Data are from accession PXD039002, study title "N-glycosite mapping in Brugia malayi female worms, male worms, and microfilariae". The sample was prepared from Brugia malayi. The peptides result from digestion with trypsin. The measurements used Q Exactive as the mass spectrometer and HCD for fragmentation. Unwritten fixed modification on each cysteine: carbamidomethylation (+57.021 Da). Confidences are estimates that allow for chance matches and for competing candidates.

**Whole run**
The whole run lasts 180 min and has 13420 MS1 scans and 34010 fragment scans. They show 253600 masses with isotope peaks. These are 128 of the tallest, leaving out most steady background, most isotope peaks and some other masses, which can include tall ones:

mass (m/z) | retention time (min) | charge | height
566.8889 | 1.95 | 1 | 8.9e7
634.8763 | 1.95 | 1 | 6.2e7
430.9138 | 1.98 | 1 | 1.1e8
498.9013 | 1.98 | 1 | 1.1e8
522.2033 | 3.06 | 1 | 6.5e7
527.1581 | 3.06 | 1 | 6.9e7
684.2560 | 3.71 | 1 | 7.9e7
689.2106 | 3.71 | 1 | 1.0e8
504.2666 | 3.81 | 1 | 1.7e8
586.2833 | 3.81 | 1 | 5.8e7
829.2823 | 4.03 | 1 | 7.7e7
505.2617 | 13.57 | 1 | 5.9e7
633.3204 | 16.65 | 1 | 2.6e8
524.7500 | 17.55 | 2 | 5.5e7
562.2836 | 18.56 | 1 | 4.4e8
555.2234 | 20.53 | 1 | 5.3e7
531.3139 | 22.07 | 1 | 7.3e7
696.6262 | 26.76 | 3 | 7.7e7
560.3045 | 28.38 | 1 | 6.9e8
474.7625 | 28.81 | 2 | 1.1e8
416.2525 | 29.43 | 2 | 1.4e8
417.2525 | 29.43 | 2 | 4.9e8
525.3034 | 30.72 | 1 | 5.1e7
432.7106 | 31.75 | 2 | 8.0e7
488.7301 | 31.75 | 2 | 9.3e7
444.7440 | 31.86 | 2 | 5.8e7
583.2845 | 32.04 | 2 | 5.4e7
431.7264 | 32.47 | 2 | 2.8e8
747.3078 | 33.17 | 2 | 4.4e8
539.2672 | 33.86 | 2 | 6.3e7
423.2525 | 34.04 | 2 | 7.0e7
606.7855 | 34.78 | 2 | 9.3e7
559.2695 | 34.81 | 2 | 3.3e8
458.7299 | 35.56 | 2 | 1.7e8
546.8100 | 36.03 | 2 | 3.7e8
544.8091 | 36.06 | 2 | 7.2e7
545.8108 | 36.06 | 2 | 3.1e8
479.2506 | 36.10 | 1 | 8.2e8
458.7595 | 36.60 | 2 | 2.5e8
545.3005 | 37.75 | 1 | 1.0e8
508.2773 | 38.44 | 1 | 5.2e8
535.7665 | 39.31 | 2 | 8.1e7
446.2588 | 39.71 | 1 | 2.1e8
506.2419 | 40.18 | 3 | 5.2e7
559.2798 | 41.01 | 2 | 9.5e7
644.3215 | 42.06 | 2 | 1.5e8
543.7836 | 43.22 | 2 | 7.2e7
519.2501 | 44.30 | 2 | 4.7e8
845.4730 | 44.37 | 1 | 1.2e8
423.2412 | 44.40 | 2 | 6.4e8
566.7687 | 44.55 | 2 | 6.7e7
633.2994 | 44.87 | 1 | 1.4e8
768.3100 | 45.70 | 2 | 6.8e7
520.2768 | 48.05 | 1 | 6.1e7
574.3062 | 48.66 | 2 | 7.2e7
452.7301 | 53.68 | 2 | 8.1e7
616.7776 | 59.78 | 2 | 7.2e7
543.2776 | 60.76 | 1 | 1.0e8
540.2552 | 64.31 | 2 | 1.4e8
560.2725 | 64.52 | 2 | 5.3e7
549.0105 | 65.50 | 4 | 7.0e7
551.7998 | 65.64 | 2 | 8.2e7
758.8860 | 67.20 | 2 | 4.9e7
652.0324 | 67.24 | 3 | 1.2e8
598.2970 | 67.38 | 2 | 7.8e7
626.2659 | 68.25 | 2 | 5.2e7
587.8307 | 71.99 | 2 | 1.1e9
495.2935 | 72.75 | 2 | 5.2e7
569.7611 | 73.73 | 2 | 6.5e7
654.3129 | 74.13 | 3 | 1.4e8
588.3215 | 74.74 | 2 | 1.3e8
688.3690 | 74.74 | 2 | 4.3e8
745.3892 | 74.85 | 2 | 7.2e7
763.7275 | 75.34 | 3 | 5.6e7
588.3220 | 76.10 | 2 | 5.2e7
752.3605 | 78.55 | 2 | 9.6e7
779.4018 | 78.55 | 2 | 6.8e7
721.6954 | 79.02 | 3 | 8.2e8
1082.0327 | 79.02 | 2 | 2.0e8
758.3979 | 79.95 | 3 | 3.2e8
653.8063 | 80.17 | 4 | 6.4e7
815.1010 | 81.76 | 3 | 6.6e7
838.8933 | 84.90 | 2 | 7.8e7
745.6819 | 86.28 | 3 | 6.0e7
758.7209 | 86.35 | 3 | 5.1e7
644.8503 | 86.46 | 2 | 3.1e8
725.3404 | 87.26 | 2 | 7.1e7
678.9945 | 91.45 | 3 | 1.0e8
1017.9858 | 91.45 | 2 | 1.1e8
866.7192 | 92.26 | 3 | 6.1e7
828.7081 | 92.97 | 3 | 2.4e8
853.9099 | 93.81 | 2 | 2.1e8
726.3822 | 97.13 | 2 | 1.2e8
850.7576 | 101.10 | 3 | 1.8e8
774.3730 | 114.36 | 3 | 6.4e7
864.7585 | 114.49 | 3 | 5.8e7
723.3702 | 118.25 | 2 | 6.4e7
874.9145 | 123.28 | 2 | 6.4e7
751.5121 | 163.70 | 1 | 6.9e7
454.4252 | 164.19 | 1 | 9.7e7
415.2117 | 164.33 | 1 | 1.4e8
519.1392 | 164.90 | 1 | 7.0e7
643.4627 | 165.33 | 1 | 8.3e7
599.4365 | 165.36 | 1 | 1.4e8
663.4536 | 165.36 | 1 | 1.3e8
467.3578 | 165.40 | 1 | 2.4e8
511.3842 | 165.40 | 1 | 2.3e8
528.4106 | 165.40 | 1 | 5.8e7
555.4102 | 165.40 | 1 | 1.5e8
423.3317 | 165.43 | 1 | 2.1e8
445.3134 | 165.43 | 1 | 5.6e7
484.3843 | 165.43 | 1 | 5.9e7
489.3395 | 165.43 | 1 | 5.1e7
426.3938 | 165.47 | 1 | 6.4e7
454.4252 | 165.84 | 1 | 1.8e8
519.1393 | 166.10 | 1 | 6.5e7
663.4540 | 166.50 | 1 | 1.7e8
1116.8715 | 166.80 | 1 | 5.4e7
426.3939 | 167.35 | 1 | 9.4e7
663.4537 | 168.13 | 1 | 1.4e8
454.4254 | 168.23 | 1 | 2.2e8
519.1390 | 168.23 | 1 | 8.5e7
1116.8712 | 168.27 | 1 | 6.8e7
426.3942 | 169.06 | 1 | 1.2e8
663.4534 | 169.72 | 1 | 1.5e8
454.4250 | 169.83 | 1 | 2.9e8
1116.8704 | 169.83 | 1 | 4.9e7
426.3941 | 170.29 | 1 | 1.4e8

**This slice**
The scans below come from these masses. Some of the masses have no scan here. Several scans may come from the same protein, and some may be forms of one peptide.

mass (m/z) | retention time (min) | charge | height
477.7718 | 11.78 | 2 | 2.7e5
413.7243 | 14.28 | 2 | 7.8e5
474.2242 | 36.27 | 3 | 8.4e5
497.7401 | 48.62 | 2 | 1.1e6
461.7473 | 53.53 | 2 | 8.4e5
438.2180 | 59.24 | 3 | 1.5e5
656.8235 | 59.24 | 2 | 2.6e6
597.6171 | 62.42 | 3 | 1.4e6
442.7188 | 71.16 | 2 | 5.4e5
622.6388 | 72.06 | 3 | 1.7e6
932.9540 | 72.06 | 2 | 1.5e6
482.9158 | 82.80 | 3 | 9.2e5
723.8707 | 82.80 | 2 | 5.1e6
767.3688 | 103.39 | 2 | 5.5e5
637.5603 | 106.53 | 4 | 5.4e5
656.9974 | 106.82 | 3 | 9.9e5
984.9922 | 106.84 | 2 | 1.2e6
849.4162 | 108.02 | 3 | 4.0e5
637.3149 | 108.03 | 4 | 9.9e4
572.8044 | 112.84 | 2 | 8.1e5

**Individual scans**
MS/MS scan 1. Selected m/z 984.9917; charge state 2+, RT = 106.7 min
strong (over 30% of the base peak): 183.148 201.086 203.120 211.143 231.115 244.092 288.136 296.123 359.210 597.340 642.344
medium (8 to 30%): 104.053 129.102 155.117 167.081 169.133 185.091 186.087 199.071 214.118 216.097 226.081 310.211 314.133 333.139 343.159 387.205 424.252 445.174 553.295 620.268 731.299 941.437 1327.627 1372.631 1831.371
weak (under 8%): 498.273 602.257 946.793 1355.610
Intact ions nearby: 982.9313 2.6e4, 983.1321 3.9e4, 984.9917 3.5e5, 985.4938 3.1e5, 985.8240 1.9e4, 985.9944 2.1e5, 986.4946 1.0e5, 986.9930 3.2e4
Identified fragments: y3 (333.139); y6 (642.344); y13 (1372.631); b2 (231.115); b3 (288.136); b4 (387.205); b6 (597.340); b13 (1327.627); y2-18 (201.086); y13-17 (1355.610); a2 (203.120); a4 (359.210); internal-PSE-18 (296.123); internal-VPL (310.211); internal-PSE (314.133); internal-VNE (343.159); internal-PLVN (424.252); internal-PSEM (445.174); internal-PLVNE (553.295); imm(M) (104.053)
Likeliest peptide: VMGVPLPSEMTGQPLVNEA
Match confidence: 90%
Source protein: 2,3-bisphosphoglycerate-independent phosphoglycerate mutase (ipgm-1, Q4VWF8)

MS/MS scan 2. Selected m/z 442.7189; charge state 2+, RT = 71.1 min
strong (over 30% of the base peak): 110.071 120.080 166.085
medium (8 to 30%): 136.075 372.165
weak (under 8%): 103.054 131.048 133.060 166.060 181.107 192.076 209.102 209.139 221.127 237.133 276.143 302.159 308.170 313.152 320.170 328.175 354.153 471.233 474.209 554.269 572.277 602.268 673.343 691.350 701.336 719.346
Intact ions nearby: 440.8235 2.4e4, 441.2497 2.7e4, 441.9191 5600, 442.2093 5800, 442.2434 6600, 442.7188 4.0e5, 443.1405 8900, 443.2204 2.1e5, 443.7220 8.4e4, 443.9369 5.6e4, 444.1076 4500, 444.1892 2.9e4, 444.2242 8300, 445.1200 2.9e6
Identified fragments: y1 (166.085); y2 (313.152); b3 (372.165); b4 (471.233); b5 (572.277); b6 (719.346); b3-18 (354.153); b5-18 (554.269); b6-18 (701.336); a6 (691.350); internal-AH-28 (181.107); internal-AH (209.102); internal-HV-28 (209.139); internal-HV (237.133); internal-AHV (308.170); imm(H) (110.071); imm(F) (120.080); imm(Y) (136.075)
Likeliest peptide: YAHVTFF
Match confidence: 90%
Source protein: 2,3-bisphosphoglycerate-independent phosphoglycerate mutase (ipgm-1, Q4VWF8)

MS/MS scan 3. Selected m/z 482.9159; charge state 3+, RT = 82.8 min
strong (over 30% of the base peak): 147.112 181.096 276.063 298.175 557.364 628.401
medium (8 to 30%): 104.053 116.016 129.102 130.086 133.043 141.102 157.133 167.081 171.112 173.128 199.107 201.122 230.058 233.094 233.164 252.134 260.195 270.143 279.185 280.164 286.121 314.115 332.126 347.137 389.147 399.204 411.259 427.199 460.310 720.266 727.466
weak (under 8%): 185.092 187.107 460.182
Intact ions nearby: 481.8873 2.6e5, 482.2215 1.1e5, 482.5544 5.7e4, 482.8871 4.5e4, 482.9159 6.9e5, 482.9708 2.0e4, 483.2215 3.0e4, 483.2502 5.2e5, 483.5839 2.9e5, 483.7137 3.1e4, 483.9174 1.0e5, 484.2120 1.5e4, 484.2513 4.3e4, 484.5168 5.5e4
Identified fragments: y1 (147.112); y2 (260.195); y4 (460.310); y5 (557.364); y5(2+) (279.185); y6 (628.401); y7 (727.466); b3 (332.126); b6 (720.266); y1-18 (129.102); y1-17 (130.086); b3-18 (314.115); b4-18 (427.199); a2 (233.094); internal-VA (171.112); internal-TV-28 (173.128); internal-PT-18 (181.096); internal-PT (199.107); internal-TV (201.122); internal-APT-18 (252.134); internal-APT (270.143); internal-CD (276.063); internal-PTV-18 (280.164); internal-PTV (298.175); internal-LCD (389.147); internal-PTVL (411.259); internal-ALCD (460.182); imm(M) (104.053); imm(C(cam)) (133.043)
Likeliest peptide: EMALCDVAPTVLK
Match confidence: 99%
Source protein: 2,3-bisphosphoglycerate-independent phosphoglycerate mutase (ipgm-1, Q4VWF8)

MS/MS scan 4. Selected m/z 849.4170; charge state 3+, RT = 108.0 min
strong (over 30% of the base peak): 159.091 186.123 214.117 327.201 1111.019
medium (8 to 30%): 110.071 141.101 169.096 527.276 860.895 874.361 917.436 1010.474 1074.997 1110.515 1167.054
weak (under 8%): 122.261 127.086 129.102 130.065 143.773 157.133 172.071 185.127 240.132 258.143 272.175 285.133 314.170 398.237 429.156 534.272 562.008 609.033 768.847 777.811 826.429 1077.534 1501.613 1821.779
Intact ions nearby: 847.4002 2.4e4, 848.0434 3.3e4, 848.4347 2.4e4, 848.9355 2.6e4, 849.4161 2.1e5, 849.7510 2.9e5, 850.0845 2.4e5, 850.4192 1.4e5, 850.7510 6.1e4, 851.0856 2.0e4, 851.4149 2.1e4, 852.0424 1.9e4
Identified fragments: y7 (874.361); y15(2+) (860.895); y16(2+) (917.436); y17(2+) (1010.474); y18(2+) (1074.997); y19(2+) (1110.515); y20(2+) (1167.054); b2 (214.117); b3 (327.201); b4 (398.237); b5 (527.276); y1-18 (129.102); y2-18 (258.143); y2-17(2+) (130.065); a2 (186.123); internal-LA-28 (157.133); internal-NG (172.071); internal-LA (185.127); internal-FH (285.133); internal-LAE (314.170); imm(H) (110.071); imm(W) (159.091); y19(2+) isotope (1111.019)
Likeliest peptide: NVLAEWLSVNGLTQFHCAETEK
Match confidence: 90%
Source protein: 2,3-bisphosphoglycerate-independent phosphoglycerate mutase (ipgm-1, Q4VWF8)

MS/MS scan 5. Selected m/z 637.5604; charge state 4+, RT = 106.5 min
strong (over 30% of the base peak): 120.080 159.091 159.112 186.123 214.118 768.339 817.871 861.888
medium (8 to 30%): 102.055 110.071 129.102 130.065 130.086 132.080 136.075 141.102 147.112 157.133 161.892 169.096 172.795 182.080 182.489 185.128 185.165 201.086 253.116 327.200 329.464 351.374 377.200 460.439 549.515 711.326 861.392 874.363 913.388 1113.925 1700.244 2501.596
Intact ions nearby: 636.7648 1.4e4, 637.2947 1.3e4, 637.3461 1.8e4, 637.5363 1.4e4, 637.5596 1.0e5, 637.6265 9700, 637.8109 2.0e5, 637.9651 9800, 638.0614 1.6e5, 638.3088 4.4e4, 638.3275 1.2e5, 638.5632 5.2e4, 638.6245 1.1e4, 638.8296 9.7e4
Relative to scan 4, the neutral mass is about 0.98 Da heavier. The peaks in common include that scan's b2, b3 and y7. Shifted by that mass, divided by the ion's charge: that scan's y15(2+) to 861.392.
Identified fragments: y1 (147.112); y3 (377.200); y7 (874.363); y13(2+) (768.339); y14(2+) (817.871); y15(2+) (861.392); b2 (214.118); b3 (327.200); y1-18 (129.102); y1-17 (130.086); a2 (186.123); internal-LA-28 (157.133); internal-LA (185.128); internal-AE (201.086); imm(E) (102.055); imm(H) (110.071); imm(F) (120.080); imm(W) (159.091)
Likeliest peptide: NVLAEWLSVN(+0.98)GLTQFHCAETEK
Match confidence: 70%
Next best: NVLAEWLSVNGLTQ(+0.98)FHCAETEK, probability 20%
Source protein: 2,3-bisphosphoglycerate-independent phosphoglycerate mutase (ipgm-1, Q4VWF8)

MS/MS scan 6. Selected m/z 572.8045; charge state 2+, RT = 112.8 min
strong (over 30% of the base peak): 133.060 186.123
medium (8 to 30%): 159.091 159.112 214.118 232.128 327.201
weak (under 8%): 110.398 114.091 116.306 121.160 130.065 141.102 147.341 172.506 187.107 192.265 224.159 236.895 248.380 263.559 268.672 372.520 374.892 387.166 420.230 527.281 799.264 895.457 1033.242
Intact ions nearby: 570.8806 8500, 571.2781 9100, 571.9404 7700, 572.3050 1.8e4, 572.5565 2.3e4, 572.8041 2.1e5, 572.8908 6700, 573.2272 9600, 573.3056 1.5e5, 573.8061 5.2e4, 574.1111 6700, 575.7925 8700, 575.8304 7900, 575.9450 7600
Against scan 4, the neutral mass is about 1401.63 Da lighter. The peaks in common include scan 4's b2, b3 and b5.
Identified fragments: y1 (133.060); y2 (232.128); b2 (214.118); b3 (327.201); b5 (527.281); b8-18 (895.457); a2 (186.123); internal-SV-28 (159.112); internal-SV (187.107); internal-AEW (387.166); imm(W) (159.091)
Likeliest peptide: NVLAEWLSVN
Match confidence: 99%
Source protein: 2,3-bisphosphoglycerate-independent phosphoglycerate mutase (ipgm-1, Q4VWF8)

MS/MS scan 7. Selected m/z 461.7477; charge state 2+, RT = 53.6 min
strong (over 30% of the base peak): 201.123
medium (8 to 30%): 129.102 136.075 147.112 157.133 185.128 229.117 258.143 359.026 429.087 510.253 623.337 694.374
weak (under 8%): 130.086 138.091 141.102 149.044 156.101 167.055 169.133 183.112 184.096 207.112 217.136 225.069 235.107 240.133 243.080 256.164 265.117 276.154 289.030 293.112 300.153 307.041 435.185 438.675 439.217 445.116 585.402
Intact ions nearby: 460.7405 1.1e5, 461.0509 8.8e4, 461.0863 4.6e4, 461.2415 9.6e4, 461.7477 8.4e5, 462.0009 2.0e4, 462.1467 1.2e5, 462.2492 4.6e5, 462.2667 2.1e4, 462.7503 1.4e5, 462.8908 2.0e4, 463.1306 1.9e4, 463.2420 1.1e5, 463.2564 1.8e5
Identified fragments: y1 (147.112); y2 (276.154); y3 (439.217); y4 (510.253); y5 (623.337); y6 (694.374); b2 (229.117); b3 (300.153); y1-18 (129.102); y1-17 (130.086); y2-18 (258.143); a2 (201.123); internal-LA-28 (157.133); internal-LA (185.128); internal-AY-28 (207.112); internal-AY (235.107); internal-ALA (256.164); internal-YE-28 (265.117); internal-YE (293.112); imm(Y) (136.075)
Likeliest peptide: DLALAYEK
Match confidence: 99%
Source protein: COX6C domain-containing protein (Bm1698, A0A4E9FIS2)

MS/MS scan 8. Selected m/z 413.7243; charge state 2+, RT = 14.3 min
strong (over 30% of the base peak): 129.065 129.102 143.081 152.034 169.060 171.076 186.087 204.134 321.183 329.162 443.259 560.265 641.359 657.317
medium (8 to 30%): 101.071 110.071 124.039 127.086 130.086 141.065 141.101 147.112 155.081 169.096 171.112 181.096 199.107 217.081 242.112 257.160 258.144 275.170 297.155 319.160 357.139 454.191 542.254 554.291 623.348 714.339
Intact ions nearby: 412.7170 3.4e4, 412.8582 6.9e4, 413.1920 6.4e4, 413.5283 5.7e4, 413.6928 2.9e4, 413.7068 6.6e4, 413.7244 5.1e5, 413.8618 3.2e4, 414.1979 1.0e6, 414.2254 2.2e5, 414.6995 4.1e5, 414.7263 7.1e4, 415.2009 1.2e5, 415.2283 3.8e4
Identified fragments: y1 (147.112); y2 (275.170); y4 (443.259); y6 (641.359); y6(2+) (321.183); b2 (186.087); y1-18 (129.102); y1-17 (130.086); y2-18 (257.160); y2-17 (258.144); y6-18 (623.348); b2-17 (169.060); internal-PAQ (297.155); imm(Q) (101.071)
Likeliest peptide: GQPTPAQK
Match confidence: 80%
Source protein: Histone H2A (bma-htz-1, A0A0K0JIB9), if the peptide is right

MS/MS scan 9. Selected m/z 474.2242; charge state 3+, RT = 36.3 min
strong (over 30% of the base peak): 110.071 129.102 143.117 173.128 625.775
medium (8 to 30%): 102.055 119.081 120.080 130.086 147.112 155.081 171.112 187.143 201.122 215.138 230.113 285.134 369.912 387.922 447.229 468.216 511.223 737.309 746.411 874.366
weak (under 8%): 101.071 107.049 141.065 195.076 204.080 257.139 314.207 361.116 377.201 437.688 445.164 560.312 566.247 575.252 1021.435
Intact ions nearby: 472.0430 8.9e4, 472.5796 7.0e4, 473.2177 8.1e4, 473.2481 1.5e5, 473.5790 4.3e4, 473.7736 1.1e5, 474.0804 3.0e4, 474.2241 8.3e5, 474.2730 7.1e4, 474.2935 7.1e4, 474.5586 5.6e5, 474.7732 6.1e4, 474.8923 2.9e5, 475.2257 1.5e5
Identified fragments: y1 (147.112); y3 (377.201); y6 (737.309); y7 (874.366); y7(2+) (437.688); y8 (1021.435); y8(2+) (511.223); y9(2+) (575.252); y10(2+) (625.775); b2 (171.112); y1-18 (129.102); y1-17 (130.086); y9-18(2+) (566.247); a2 (143.117); parent-18(3+) (468.216); internal-LT-28 (187.143); internal-LT (215.138); internal-TQ (230.113); internal-FH-28 (257.139); internal-FH (285.134); internal-CAE (361.116); internal-FHC (445.164); imm(Q) (101.071); imm(E) (102.055); imm(H) (110.071); imm(F) (120.080)
Likeliest peptide: GLTQFHCAETEK
Match confidence: 99%
Source protein: 2,3-bisphosphoglycerate-independent phosphoglycerate mutase (ipgm-1, Q4VWF8)

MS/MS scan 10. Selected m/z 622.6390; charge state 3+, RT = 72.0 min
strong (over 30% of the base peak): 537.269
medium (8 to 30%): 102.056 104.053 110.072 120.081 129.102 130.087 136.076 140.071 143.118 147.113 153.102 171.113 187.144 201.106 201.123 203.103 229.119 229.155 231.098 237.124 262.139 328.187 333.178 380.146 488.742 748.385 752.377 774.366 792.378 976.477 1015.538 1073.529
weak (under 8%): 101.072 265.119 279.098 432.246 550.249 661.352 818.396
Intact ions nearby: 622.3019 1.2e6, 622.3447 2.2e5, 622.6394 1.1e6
Identified fragments: y1 (147.113); y2 (262.139); y3 (333.178); y4 (432.246); y7 (661.352); y8 (748.385); y10 (976.477); y10(2+) (488.742); y11 (1073.529); y11(2+) (537.269); b2 (171.113); b5 (550.249); b7 (792.378); y1-18 (129.102); y1-17 (130.087); b2-18 (153.102); b7-18 (774.366); a2 (143.118); internal-DL-28 (201.123); internal-DL (229.119); internal-TY-28 (237.124); internal-TY (265.119); internal-YD (279.098); internal-TYD (380.146); imm(E) (102.056); imm(M) (104.053); imm(Y) (136.076)
Likeliest peptide: VATYDLEPPMSSAAVADK isolated at M+1
Match confidence: 99%
Source protein: 2,3-bisphosphoglycerate-independent phosphoglycerate mutase (ipgm-1, Q4VWF8)

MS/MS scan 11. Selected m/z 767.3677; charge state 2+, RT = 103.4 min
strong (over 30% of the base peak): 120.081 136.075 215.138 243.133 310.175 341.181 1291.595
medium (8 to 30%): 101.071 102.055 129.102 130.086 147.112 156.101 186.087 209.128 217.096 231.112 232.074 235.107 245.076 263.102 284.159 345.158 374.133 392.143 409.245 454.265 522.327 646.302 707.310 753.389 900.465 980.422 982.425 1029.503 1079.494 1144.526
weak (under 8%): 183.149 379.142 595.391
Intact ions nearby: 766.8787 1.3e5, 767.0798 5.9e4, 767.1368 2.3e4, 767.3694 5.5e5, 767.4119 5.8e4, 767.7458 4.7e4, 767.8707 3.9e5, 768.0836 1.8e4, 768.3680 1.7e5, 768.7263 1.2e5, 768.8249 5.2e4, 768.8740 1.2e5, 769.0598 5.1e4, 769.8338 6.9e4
Identified fragments: nothing assigned
Likeliest peptide: no peptide assigned

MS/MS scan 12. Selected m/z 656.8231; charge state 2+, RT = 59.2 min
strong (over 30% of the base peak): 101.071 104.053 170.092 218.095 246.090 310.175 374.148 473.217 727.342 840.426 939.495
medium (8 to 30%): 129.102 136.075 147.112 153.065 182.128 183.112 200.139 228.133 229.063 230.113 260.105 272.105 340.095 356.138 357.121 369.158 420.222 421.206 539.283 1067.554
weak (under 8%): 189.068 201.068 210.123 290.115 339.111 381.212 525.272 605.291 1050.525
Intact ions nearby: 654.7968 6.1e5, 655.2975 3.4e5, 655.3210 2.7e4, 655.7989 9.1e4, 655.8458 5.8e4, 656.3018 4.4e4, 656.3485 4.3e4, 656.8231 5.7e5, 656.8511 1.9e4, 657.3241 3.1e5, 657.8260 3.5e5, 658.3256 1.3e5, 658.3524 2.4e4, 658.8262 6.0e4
Identified fragments: y1 (147.112); y2 (310.175); y4 (539.283); y6 (727.342); y7 (840.426); y8 (939.495); y9 (1067.554); b2 (246.090); b3 (374.148); b4 (473.217); y1-18 (129.102); y3-18 (420.222); y3-17 (421.206); y9-17 (1050.525); y9-18(2+) (525.272); b2-17 (229.063); b3-18 (356.138); b3-17 (357.121); a2 (218.095); internal-GM (189.068); internal-QV-28 (200.139); internal-QV (228.133); internal-TQ (230.113); internal-MQ (260.105); internal-GMT-18 (272.105); internal-GMT (290.115); imm(Q) (101.071); imm(M) (104.053); imm(Y) (136.075)
Likeliest peptide: NMQVIGMTQYK
Match confidence: 99%
Source protein: 2,3-bisphosphoglycerate-independent phosphoglycerate mutase (ipgm-1, Q4VWF8)

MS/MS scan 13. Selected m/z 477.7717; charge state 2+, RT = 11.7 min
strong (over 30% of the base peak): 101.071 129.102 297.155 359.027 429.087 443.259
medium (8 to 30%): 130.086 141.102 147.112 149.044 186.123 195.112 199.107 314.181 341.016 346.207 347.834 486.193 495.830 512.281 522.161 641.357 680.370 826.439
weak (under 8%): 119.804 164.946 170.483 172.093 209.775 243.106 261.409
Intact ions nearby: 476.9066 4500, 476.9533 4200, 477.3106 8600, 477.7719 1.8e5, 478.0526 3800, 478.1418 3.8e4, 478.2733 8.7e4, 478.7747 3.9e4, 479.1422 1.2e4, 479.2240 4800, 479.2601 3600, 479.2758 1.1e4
Identified fragments: y1 (147.112); y3 (346.207); y4 (443.259); y6 (641.357); y8 (826.439); b2 (186.123); b3 (314.181); b5 (512.281); b7 (680.370); y1-18 (129.102); y1-17 (130.086); b3-17 (297.155); imm(Q) (101.071)
Likeliest peptide: KGQPTPAQK
Match confidence: 99%
Source protein: Histone H2A (bma-htz-1, A0A0K0JIB9)

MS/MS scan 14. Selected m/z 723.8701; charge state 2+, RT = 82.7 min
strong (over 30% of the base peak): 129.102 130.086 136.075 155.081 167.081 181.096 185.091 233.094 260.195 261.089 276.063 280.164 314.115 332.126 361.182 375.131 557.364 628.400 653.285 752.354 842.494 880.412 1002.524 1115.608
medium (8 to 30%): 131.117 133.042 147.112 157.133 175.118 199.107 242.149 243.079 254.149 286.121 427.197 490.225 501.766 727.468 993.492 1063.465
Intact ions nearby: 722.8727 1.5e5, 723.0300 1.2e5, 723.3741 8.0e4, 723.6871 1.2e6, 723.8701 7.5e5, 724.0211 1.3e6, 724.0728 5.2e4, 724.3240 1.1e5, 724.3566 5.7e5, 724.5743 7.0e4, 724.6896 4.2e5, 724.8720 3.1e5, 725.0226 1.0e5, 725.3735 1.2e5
Same neutral mass as scan 3, at another charge and at about the same time. Recurring here: that scan's b3, y1, y2, y5, y6 and y7.
Identified fragments: y1 (147.112); y2 (260.195); y5 (557.364); y6 (628.400); y7 (727.468); y8 (842.494); y9 (1002.524); y9(2+) (501.766); y10 (1115.608); b2 (261.089); b3 (332.126); y1-18 (129.102); y1-17 (130.086); b2-18 (243.079); b3-18 (314.115); b4-18 (427.197); a2 (233.094); internal-PT-18 (181.096); internal-PT (199.107); internal-CD (276.063); internal-CDV (375.131); imm(C(cam)) (133.042)
Likeliest peptide: EMALCDVAPTVLK
Match confidence: 99%
Source protein: 2,3-bisphosphoglycerate-independent phosphoglycerate mutase (ipgm-1, Q4VWF8)

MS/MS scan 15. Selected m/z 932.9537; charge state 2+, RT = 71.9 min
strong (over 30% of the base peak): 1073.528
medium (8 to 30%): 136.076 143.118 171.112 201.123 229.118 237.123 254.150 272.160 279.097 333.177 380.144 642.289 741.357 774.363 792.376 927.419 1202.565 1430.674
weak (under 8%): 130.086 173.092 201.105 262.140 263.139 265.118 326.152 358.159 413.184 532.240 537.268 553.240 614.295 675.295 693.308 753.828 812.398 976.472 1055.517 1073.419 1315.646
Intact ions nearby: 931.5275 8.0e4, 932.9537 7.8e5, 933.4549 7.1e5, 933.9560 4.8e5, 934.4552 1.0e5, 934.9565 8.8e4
Identified fragments: y2 (262.140); y3 (333.177); y10 (976.472); y11 (1073.528); y11(2+) (537.268); y12 (1202.565); y13 (1315.646); y14 (1430.674); b2 (171.112); b3 (272.160); b7 (792.376); y1-17 (130.086); y11-18 (1055.517); b3-18 (254.150); b5-18 (532.240); b7-18 (774.363); a2 (143.118); internal-AT (173.092); internal-DL-28 (201.123); internal-DL (229.118); internal-TY-28 (237.123); internal-TY (265.118); internal-YD (279.097); internal-PPM (326.152); internal-DLE (358.159); internal-TYD (380.144); internal-PPMS (413.184); imm(Y) (136.076)
Likeliest peptide: VATYDLEPPMSSAAVADK
Match confidence: 99%
Source protein: 2,3-bisphosphoglycerate-independent phosphoglycerate mutase (ipgm-1, Q4VWF8)

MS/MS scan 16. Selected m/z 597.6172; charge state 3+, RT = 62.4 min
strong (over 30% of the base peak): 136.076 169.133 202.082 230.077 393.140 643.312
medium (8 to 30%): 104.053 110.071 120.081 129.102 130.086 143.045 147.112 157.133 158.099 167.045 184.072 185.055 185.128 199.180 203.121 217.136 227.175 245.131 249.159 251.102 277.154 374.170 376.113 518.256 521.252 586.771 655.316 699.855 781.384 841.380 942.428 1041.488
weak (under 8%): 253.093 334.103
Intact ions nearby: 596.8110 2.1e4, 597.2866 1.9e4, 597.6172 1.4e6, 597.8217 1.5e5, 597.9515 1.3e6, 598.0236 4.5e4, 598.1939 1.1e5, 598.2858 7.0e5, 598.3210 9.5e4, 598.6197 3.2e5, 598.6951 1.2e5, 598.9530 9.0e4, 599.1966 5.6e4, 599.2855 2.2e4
Identified fragments: y1 (147.112); y5 (518.256); y6 (655.316); y8 (841.380); y9 (942.428); y10 (1041.488); y10(2+) (521.252); y11(2+) (586.771); y12(2+) (643.312); y13(2+) (699.855); y14(2+) (781.384); b2 (230.077); b3 (393.140); y1-18 (129.102); y1-17 (130.086); b3-17 (376.113); a2 (202.082); internal-IL-28 (199.180); internal-LM-28 (217.136); internal-IL (227.175); internal-LM (245.131); internal-YI-28 (249.159); internal-DH (253.093); internal-YI (277.154); imm(M) (104.053); imm(H) (110.071); imm(Y) (136.076)
Likeliest peptide: NDYILMVTADHGNAEK
Match confidence: 99%
Source protein: 2,3-bisphosphoglycerate-independent phosphoglycerate mutase (ipgm-1, Q4VWF8)

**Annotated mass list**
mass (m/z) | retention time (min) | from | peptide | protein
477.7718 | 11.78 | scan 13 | KGQPTPAQK | bma-htz-1
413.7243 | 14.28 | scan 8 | GQPTPAQK (uncertain) | bma-htz-1, if the peptide is right
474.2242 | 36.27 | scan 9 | GLTQFHCAETEK | ipgm-1
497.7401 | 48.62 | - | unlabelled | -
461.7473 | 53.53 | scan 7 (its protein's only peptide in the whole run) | DLALAYEK | COX6C domain-containing protein (A0A4E9FIS2) (rests on one peptide)
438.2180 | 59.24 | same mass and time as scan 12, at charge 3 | NMQVIGMTQYK | ipgm-1
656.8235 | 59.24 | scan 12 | NMQVIGMTQYK | ipgm-1
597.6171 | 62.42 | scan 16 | NDYILMVTADHGNAEK | ipgm-1
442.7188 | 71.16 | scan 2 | YAHVTFF | ipgm-1
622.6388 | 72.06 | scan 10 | VATYDLEPPMSSAAVADK isolated at M+1 | ipgm-1
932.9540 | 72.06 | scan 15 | VATYDLEPPMSSAAVADK | ipgm-1
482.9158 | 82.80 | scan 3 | EMALCDVAPTVLK | ipgm-1
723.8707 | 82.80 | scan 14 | EMALCDVAPTVLK | ipgm-1
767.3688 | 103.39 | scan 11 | unlabelled | -
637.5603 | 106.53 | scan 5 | NVLAEWLSVN(+0.98)GLTQFHCAETEK (site uncertain) | ipgm-1
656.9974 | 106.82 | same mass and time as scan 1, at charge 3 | VMGVPLPSEMTGQPLVNEA | ipgm-1
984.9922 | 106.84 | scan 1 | VMGVPLPSEMTGQPLVNEA | ipgm-1
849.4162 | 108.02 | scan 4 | NVLAEWLSVNGLTQFHCAETEK | ipgm-1
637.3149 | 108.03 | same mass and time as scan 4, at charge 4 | NVLAEWLSVNGLTQFHCAETEK | ipgm-1
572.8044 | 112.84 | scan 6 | NVLAEWLSVN | ipgm-1

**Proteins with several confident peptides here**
- Scans 1, 2, 3, 4, 5, 6, 9, 10, 12, 14, 15 and 16: 9 peptides of 2,3-bisphosphoglycerate-independent phosphoglycerate mutase (ipgm-1, Q4VWF8). These scans cover residues 287-297, 313-341, 363-380, 433-448 and 484-515 of its 515 residues.